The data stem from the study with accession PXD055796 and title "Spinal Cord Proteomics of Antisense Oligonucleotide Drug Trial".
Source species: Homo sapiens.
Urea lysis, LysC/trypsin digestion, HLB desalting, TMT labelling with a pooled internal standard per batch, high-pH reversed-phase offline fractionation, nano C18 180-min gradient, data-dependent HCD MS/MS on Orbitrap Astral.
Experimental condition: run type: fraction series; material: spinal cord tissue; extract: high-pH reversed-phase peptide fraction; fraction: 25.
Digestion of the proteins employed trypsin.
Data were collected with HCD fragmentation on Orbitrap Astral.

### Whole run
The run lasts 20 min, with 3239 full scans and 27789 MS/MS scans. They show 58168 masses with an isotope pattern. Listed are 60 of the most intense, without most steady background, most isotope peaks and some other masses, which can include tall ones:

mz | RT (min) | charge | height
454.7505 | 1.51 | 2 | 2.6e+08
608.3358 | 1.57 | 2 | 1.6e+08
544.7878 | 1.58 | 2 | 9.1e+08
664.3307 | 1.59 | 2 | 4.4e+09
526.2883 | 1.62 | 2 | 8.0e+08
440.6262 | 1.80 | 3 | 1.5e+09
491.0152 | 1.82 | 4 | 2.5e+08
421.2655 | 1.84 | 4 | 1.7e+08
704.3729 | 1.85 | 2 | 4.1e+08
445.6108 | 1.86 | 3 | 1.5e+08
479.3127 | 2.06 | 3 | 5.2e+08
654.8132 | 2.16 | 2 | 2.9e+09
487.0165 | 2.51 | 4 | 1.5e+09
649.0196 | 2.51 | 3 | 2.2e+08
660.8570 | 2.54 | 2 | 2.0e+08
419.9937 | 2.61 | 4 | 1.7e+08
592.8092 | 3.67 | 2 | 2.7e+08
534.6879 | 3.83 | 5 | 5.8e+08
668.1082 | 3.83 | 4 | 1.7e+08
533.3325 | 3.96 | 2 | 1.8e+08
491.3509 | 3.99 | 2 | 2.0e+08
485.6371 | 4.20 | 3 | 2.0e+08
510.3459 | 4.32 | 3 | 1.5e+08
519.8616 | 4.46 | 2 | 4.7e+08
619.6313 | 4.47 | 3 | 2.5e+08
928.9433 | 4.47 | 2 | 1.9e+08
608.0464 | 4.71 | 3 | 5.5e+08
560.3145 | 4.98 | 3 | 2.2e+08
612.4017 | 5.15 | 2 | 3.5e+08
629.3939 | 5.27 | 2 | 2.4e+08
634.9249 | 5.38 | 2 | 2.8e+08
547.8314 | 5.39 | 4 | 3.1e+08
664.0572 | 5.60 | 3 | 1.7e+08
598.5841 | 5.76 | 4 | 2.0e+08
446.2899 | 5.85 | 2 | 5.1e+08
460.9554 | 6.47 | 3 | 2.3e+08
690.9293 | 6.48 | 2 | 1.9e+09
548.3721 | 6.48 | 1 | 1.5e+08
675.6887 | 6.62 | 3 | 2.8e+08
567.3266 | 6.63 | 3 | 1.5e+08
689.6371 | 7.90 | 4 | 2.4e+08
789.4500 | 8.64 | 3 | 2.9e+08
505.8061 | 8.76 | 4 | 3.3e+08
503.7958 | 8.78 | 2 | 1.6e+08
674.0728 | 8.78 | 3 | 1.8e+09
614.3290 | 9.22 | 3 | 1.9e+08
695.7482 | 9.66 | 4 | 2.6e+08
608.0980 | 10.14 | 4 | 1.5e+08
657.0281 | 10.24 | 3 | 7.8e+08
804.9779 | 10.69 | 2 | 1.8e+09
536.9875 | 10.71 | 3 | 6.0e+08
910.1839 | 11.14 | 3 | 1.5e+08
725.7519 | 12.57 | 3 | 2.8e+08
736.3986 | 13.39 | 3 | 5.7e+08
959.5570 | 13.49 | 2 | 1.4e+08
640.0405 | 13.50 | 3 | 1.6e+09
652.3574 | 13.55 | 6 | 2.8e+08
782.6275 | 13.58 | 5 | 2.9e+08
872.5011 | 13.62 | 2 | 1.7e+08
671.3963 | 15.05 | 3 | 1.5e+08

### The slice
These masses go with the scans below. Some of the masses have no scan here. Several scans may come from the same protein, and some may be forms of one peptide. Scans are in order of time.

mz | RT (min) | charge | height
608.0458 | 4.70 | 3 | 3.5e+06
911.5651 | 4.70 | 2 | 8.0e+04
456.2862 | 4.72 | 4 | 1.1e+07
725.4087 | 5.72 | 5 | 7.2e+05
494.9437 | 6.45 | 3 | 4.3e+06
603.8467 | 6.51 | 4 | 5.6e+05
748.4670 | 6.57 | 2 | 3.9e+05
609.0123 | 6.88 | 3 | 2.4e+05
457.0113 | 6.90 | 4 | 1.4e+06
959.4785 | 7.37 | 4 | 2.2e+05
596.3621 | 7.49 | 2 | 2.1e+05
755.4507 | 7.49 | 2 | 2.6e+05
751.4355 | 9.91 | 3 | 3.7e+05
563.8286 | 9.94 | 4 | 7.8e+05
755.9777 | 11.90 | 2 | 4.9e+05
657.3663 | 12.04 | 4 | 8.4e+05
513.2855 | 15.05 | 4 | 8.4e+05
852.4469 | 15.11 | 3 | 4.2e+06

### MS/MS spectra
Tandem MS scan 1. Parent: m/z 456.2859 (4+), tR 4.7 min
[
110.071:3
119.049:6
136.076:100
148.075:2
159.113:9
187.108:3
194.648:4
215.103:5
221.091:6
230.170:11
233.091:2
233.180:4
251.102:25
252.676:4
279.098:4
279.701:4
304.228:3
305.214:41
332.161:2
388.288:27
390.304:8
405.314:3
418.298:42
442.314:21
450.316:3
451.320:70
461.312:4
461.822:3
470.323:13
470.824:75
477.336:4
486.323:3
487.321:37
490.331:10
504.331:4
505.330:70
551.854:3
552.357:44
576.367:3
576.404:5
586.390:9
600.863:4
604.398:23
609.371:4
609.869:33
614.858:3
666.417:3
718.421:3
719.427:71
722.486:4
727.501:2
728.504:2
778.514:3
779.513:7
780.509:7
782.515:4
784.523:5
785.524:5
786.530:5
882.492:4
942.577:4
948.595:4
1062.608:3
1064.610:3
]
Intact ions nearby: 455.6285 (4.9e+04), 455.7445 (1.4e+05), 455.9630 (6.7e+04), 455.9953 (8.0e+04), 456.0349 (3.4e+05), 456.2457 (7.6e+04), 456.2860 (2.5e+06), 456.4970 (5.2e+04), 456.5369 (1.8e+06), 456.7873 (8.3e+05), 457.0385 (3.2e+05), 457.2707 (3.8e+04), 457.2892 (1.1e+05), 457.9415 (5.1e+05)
Interpreted peaks:
| m/z | ion |
|---|---|
| 451.320 | y1 |
| 442.314 | y2++ |
| 470.824 | y3++ |
| 552.357 | y4++ |
| 609.869 | y5++ |
| 418.298 | b1 |
| 505.330 | b2 |
| 604.398 | b3 |
| 719.427 | b4 |
| 882.492 | b5 |
| 600.863 | y5-H2O++ |
| 487.321 | b2-H2O |
| 586.390 | b3-H2O |
| 390.304 | a1 |
| 477.336 | a2 |
| 576.404 | a3 |
| 159.113 | int. SV-CO |
| 187.108 | int. SV |
| 215.103 | int. VD |
| 221.091 | int. YG |
| 251.102 | int. DY-CO |
| 279.098 | int. DY |
| 490.331 | int. GK[TMTpro] |
| 136.076 | immonium Y |
| 305.214 | cleaved tag |
Match: [TMTpro]-LSVDYGK[TMTpro]K[TMTpro]
Chance of being right: 0.99
From: Tubulin alpha-1B chain (TUBA1B, P68363) (or a close relative)

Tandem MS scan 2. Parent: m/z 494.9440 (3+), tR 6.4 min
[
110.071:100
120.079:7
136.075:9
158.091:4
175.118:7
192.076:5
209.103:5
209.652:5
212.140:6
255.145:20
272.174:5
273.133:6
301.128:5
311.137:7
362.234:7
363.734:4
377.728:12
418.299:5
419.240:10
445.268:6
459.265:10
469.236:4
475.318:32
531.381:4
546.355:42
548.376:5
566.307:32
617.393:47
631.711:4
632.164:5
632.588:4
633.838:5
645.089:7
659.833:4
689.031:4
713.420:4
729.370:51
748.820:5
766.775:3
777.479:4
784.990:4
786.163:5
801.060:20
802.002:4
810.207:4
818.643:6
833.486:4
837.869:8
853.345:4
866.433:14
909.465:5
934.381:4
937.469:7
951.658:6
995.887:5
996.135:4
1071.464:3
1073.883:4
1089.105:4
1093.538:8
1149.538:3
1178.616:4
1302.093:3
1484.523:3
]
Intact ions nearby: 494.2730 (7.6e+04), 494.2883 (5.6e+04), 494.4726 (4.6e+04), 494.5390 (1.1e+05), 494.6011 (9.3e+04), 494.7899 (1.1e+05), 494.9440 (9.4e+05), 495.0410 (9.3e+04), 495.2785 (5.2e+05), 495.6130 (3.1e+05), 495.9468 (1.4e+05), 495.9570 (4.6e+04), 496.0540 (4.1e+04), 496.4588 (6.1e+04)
Interpreted peaks:
| m/z | ion |
|---|---|
| 175.118 | y1 |
| 272.174 | y2 |
| 419.240 | y3 |
| 566.307 | y4 |
| 729.370 | y5 |
| 866.433 | y6 |
| 937.469 | y7 |
| 469.236 | y7++ |
| 362.234 | b1 |
| 475.318 | b2 |
| 546.355 | b3 |
| 617.393 | b4 |
| 377.728 | b5++ |
| 459.265 | b6++ |
| 158.091 | y1-NH3 |
| 255.145 | y2-NH3 |
| 209.103 | int. AH |
| 273.133 | int. HY-CO |
| 301.128 | int. HY |
| 311.137 | int. YF |
| 110.071 | immonium H |
| 120.079 | immonium F |
| 136.075 | immonium Y |
Match: [TMTpro]-GLAAHYFFPR
Chance of being right: 0.99
From: AP-3 complex subunit beta-1 (AP3B1, O00203)

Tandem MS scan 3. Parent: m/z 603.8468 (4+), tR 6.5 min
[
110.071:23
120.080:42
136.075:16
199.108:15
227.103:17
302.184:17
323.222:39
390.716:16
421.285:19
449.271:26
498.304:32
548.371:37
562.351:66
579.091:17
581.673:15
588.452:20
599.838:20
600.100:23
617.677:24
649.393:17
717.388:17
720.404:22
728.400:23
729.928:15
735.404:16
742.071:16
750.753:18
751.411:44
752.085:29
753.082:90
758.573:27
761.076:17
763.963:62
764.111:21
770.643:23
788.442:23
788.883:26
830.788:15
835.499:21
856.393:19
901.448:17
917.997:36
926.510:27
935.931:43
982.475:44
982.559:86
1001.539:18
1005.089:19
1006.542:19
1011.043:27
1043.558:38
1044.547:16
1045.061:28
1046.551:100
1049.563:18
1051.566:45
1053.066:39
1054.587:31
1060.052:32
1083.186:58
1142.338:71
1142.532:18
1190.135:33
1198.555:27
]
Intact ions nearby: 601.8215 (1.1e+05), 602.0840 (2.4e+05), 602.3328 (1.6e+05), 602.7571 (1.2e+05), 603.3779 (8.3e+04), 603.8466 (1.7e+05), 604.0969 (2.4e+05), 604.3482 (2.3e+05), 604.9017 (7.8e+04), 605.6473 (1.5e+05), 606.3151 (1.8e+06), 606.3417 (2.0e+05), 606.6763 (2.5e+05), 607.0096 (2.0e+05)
Interpreted peaks:
| m/z | ion |
|---|---|
| 548.371 | y2 |
| 323.222 | y3++ |
| 617.677 | y12+++ |
| 982.559 | y13++ |
| 449.271 | b2 |
| 562.351 | b3 |
| 788.442 | b5 |
| 649.393 | y8-NH3++ |
| 120.080 | immonium F |
| 136.075 | immonium Y |
Match: [TMTpro]-GSLPEFYYRPPRPPK[TMTpro]
Chance of being right: 0.90
From: Cyclin-dependent kinase inhibitor 1B (CDKN1B, P46527)

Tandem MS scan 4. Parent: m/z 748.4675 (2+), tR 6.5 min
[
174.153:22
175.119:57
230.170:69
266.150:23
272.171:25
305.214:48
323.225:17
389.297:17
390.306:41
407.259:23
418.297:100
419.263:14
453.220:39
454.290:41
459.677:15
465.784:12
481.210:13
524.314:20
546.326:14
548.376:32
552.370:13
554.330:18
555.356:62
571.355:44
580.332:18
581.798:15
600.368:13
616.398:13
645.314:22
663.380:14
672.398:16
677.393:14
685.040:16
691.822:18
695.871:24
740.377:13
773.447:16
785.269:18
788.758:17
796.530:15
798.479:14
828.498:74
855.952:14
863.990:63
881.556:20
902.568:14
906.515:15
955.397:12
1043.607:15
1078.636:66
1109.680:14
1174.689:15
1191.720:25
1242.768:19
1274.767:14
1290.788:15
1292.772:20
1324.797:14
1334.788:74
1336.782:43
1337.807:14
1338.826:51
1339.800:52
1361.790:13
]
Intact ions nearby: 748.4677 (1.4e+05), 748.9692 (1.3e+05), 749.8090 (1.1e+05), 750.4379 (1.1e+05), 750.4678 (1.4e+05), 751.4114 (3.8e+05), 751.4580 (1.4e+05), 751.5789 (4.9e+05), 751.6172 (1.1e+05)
Interpreted peaks:
| m/z | ion |
|---|---|
| 175.119 | y1 |
| 571.355 | y5 |
| 672.398 | y6 |
| 828.498 | y8 |
| 1078.636 | y10 |
| 418.297 | b1 |
| 555.356 | b2 |
| 554.330 | y5-NH3 |
| 454.290 | b6-H2O++ |
| 546.326 | b8-H2O++ |
| 390.306 | a1 |
| 305.214 | cleaved tag |
Match: [TMTpro]-LHLGVTPSVIR
Chance of being right: 0.99
From: Tripeptidyl-peptidase 1 (TPP1, O14773)

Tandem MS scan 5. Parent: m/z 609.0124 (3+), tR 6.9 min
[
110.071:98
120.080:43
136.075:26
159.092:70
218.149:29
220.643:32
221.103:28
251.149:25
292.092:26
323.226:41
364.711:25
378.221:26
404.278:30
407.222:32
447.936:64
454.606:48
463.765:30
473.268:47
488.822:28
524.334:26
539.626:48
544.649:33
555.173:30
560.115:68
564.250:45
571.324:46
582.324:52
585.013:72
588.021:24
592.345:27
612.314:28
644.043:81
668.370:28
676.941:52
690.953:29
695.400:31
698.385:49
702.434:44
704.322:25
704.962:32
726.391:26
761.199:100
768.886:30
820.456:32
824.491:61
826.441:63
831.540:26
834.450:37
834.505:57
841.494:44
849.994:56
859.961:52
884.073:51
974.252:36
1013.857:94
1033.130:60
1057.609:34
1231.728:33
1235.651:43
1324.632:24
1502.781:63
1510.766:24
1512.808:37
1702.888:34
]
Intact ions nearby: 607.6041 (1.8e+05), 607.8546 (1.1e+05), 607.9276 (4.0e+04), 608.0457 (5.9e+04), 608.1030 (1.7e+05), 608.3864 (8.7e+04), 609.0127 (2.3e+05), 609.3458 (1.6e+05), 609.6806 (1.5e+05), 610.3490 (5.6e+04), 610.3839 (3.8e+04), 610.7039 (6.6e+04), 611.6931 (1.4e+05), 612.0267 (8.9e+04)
Interpreted peaks:
| m/z | ion |
|---|---|
| 571.324 | y10++ |
| 407.222 | b4++ |
| 463.765 | b5++ |
| 110.071 | immonium H |
Match: [TMTpro]-LHEEIDRVIGPSR
Chance of being right: 0.90
From: Cytochrome P450 2E1 (CYP2E1, P05181)

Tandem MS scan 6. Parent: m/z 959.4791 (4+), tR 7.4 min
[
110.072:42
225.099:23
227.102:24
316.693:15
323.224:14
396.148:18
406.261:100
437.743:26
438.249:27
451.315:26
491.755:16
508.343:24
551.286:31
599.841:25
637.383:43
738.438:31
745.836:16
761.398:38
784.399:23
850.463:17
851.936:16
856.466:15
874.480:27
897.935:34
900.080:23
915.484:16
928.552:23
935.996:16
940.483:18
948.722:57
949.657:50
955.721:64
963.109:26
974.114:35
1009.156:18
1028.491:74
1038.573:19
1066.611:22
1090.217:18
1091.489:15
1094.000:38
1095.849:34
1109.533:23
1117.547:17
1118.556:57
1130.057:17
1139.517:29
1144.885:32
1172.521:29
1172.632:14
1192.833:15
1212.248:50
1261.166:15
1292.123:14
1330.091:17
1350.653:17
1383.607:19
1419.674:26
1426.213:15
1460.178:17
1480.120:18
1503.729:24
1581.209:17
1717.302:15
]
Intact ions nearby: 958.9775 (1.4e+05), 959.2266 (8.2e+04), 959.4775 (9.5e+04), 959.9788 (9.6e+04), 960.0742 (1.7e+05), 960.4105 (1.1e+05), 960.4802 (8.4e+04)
Interpreted peaks:
| m/z | ion |
|---|---|
| 451.315 | y1 |
| 508.343 | y2 |
| 637.383 | y3 |
| 738.438 | y4 |
| 1066.611 | y7 |
| 406.261 | b1 |
| 761.398 | b4 |
| 874.480 | b5 |
| 1118.556 | b7 |
| 1419.674 | b10 |
| 856.466 | b5-H2O |
| 396.148 | int. EEH |
| 110.072 | immonium H |
Match: [TMTpro]-TPEELEDVSDLEEEHEVRSHTSIQTEGK[TMTpro] as its M+3 isotope
Chance of being right: 0.85
Runners-up: [TMTpro]-TPEELEDVSDLEEEHEVRSHTSIQ[Deamidated]TEGK[TMTpro] as its M+2 isotope, probability 0.05
Either deamidation, or the instrument picked a heavier isotope.
From: Catenin alpha-3 (CTNNA3, Q9UI47)

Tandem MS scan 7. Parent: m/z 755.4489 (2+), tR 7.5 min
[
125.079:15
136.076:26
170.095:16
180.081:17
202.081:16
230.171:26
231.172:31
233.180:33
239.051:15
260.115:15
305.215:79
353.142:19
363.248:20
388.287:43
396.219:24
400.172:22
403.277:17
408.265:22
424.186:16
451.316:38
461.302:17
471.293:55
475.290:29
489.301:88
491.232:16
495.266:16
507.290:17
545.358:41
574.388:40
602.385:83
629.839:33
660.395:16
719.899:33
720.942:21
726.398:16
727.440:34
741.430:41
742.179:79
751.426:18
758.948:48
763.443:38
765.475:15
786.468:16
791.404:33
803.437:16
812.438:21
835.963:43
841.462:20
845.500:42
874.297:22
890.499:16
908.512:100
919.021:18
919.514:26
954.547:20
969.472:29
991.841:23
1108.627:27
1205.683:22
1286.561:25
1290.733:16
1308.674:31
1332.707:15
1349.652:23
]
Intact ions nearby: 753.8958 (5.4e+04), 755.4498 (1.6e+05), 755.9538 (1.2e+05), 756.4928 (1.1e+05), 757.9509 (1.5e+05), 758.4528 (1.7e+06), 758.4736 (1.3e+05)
Interpreted peaks:
| m/z | ion |
|---|---|
| 451.316 | y1 |
| 908.512 | y5 |
| 1108.627 | y7 |
| 489.301 | b2 |
| 602.385 | b3 |
| 786.468 | b5 |
| 890.499 | y5-H2O |
| 471.293 | b2-H2O |
| 461.302 | a2 |
| 574.388 | a3 |
| 305.215 | cleaved tag |
Match: [TMTpro]-PSLPSSWK[TMTpro]
Chance of being right: 0.95
From: GDH/6PGL endoplasmic bifunctional protein (H6PD, O95479)

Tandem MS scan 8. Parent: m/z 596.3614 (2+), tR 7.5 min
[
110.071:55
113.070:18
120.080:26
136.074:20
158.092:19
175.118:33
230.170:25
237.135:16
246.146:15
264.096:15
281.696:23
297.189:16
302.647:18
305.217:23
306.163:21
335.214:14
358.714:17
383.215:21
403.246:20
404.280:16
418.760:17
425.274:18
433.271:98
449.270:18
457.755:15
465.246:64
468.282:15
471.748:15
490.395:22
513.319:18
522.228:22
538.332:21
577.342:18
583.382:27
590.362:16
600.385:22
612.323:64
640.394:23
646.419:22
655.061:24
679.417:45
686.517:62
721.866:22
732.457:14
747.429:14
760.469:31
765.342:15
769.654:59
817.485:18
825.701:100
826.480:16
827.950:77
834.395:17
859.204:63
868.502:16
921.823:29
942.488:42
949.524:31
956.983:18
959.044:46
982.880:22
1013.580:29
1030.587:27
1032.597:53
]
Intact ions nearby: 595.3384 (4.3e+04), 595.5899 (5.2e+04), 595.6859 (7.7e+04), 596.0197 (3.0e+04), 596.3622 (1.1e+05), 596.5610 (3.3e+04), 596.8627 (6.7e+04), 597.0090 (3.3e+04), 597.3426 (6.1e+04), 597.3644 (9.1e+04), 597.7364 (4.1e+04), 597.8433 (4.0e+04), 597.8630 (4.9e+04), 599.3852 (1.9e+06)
Interpreted peaks:
| m/z | ion |
|---|---|
| 175.118 | y1 |
| 404.280 | b1 |
| 590.362 | b2 |
| 760.469 | b4 |
| 817.485 | b5 |
| 158.092 | y1-NH3 |
| 513.319 | y5-H2O |
Match: [TMTpro]-VWAVGLSR
Chance of being right: 0.90
From: Antigen peptide transporter 1 (TAP1, Q03518)

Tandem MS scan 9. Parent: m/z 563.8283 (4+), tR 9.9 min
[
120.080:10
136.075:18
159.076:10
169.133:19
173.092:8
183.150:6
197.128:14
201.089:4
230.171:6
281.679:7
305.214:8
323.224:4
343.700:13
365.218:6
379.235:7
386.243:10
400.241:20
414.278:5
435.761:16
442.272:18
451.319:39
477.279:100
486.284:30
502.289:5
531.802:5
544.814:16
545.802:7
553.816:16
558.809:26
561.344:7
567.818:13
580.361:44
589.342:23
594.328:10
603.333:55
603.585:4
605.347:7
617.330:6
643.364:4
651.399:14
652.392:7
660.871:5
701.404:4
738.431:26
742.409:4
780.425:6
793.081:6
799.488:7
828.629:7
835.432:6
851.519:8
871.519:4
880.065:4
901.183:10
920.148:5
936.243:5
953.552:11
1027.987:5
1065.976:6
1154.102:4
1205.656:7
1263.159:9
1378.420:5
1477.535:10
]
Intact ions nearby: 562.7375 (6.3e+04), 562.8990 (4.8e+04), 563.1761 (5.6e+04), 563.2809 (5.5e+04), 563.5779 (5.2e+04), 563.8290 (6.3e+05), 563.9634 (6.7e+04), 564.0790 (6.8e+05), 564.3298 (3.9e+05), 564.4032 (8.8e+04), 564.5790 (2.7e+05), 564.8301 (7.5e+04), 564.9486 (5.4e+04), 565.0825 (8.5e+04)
Interpreted peaks:
| m/z | ion |
|---|---|
| 451.319 | y1 |
| 580.361 | y2 |
| 651.399 | y3 |
| 738.431 | y4 |
| 851.519 | y5 |
| 442.272 | b1 |
| 589.342 | b2 |
| 343.700 | b3++ |
| 400.241 | b4++ |
| 435.761 | b5++ |
| 486.284 | b6++ |
| 567.818 | b7++ |
| 1205.656 | b8 |
| 603.333 | b8++ |
| 281.679 | y2-H2O++ |
| 953.552 | b6-H2O |
| 477.279 | b6-H2O++ |
| 558.809 | b7-H2O++ |
| 594.328 | b8-H2O++ |
| 414.278 | a1 |
| 561.344 | a2 |
| 159.076 | int. SA |
| 169.133 | int. PV-CO |
| 173.092 | int. AT |
| 197.128 | int. PV |
| 201.089 | int. AE |
| 617.330 | int. PLATYA |
| 120.080 | immonium F |
| 136.075 | immonium Y |
| 305.214 | cleaved tag |
Match: [TMTpro]-HFPLATYAPVISAEK[TMTpro]
Chance of being right: 0.99
From: Tubulin alpha-1B chain (TUBA1B, P68363) (or a close relative)

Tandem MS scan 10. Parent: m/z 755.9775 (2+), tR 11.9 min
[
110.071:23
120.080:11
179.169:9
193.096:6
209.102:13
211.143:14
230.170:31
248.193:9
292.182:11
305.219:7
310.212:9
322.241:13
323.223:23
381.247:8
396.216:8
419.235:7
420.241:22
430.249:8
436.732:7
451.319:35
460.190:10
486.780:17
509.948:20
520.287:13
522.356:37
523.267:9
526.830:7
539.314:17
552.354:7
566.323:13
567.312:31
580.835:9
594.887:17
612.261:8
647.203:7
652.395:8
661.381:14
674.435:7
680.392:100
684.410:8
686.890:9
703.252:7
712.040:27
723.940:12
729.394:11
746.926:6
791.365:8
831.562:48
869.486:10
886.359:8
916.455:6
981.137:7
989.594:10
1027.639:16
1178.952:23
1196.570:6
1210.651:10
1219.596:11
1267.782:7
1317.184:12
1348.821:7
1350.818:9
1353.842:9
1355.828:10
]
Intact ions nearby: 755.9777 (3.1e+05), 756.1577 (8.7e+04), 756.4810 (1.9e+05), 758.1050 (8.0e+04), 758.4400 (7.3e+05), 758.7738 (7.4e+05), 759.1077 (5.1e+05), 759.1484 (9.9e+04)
Interpreted peaks:
| m/z | ion |
|---|---|
| 451.319 | y1 |
| 522.356 | y2 |
| 831.562 | y5 |
| 420.241 | b1 |
| 567.312 | b2 |
| 680.392 | b3 |
| 989.594 | b6 |
| 539.314 | a2 |
| 652.395 | a3 |
| 310.212 | int. PLV |
| 381.247 | int. PLVA |
| 120.080 | immonium F |
Match: [TMTpro]-DFLPLVAK[TMTpro]
Chance of being right: 0.90
From: Dihydropyrimidine dehydrogenase [NADP(+)] (DPYD, Q12882)

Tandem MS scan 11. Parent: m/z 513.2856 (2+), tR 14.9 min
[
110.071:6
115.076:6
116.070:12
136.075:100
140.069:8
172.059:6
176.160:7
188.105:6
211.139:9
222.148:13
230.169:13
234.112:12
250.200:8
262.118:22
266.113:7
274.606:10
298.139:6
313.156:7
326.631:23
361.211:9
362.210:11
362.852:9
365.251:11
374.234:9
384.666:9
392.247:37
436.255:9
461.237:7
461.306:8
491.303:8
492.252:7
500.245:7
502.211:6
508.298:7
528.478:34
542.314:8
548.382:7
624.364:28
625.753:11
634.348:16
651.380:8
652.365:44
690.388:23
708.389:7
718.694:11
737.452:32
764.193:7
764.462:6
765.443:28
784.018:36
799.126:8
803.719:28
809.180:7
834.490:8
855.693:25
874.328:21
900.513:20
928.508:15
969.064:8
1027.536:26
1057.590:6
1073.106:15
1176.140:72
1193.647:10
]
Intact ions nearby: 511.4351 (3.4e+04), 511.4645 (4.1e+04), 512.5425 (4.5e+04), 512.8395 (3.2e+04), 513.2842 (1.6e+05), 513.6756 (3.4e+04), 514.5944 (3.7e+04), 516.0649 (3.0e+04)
Interpreted peaks: no ion series assigned
Match: unidentified

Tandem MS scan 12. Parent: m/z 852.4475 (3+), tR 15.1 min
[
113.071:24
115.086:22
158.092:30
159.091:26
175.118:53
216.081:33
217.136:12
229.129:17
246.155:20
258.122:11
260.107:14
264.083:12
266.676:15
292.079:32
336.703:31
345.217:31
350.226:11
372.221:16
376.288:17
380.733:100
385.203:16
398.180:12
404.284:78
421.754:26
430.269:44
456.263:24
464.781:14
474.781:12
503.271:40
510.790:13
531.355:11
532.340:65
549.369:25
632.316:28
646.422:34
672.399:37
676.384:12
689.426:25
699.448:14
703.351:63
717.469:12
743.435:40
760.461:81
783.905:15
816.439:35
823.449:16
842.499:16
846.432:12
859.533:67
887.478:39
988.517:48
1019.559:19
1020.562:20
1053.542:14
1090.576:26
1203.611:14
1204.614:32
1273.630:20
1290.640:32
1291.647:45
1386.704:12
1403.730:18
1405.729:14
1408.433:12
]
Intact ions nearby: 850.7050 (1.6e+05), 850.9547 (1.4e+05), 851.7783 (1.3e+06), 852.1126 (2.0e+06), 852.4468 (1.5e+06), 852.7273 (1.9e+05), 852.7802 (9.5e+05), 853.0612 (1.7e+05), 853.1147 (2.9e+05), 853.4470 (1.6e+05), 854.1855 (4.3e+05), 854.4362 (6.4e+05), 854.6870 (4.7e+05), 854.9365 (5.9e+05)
Interpreted peaks:
| m/z | ion |
|---|---|
| 175.118 | y1 |
| 246.155 | y2 |
| 503.271 | y4 |
| 632.316 | y5 |
| 703.351 | y6 |
| 816.439 | y7 |
| 887.478 | y8 |
| 988.517 | y9 |
| 1203.611 | y11 |
| 1290.640 | y12 |
| 1403.730 | y13 |
| 404.284 | b1 |
| 689.426 | b3 |
| 345.217 | b3++ |
| 760.461 | b4 |
| 380.733 | b4++ |
| 859.533 | b5 |
| 430.269 | b5++ |
| 1019.559 | b6 |
| 158.092 | y1-NH3 |
| 229.129 | y2-NH3 |
| 1273.630 | y12-NH3 |
| 1386.704 | y13-NH3 |
| 672.399 | b3-NH3 |
| 336.703 | b3-NH3++ |
| 743.435 | b4-NH3 |
| 372.221 | b4-NH3++ |
| 842.499 | b5-NH3 |
| 421.754 | b5-NH3++ |
| 376.288 | a1 |
| 258.122 | int. AW |
| 260.107 | int. VC[Carbamidomethyl] |
| 264.083 | int. C[Carbamidomethyl]M-CO |
| 292.079 | int. C[Carbamidomethyl]M |
| 159.091 | immonium W |
| 1020.562 | b6 iso1 |
| 1204.614 | y11 iso1 |
| 1291.647 | y12 iso1 |
Match: [TMTpro]-VQ[Deamidated]RAVC[Carbamidomethyl]MLSNTTAIAEAWAR as its M+2 isotope
Chance of being right: 0.90
From: Tubulin alpha-1B chain (TUBA1B, P68363) (or a close relative)

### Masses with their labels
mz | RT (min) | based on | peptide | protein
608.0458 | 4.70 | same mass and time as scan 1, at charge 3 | [TMTpro]-LSVDYGK[TMTpro]K[TMTpro] | TUBA1B (or a close relative)
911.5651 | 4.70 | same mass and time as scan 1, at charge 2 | [TMTpro]-LSVDYGK[TMTpro]K[TMTpro] | TUBA1B (or a close relative)
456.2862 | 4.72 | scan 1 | [TMTpro]-LSVDYGK[TMTpro]K[TMTpro] | TUBA1B (or a close relative)
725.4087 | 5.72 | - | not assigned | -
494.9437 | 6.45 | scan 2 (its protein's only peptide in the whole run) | [TMTpro]-GLAAHYFFPR | AP3B1 (rests on one peptide)
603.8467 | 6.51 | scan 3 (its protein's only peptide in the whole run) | [TMTpro]-GSLPEFYYRPPRPPK[TMTpro] | CDKN1B (rests on one peptide)
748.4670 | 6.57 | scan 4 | [TMTpro]-LHLGVTPSVIR | TPP1
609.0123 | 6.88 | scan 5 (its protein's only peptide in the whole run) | [TMTpro]-LHEEIDRVIGPSR | CYP2E1 (rests on one peptide)
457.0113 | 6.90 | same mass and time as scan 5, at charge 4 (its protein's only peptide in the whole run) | [TMTpro]-LHEEIDRVIGPSR | CYP2E1 (rests on one peptide)
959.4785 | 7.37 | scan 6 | [TMTpro]-TPEELEDVSDLEEEHEVRSHTSIQTEGK[TMTpro] as its M+3 isotope | CTNNA3
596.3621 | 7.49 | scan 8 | [TMTpro]-VWAVGLSR | TAP1
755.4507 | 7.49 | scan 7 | [TMTpro]-PSLPSSWK[TMTpro] | H6PD
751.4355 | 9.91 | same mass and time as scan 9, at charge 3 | [TMTpro]-HFPLATYAPVISAEK[TMTpro] | TUBA1B (or a close relative)
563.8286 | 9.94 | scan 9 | [TMTpro]-HFPLATYAPVISAEK[TMTpro] | TUBA1B (or a close relative)
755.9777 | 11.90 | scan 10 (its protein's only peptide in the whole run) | [TMTpro]-DFLPLVAK[TMTpro] | DPYD (rests on one peptide)
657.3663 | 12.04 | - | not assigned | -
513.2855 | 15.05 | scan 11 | not assigned | -
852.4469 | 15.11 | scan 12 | [TMTpro]-VQ[Deamidated]RAVC[Carbamidomethyl]MLSNTTAIAEAWAR as its M+2 isotope | TUBA1B (or a close relative)

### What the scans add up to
- Scans 1, 9 and 12: 3 peptides of Tubulin alpha-1B chain (TUBA1B, P68363). These scans cover residues 157-164, 266-280 and 371-390 of its 451 residues. Each could also come from a close relative.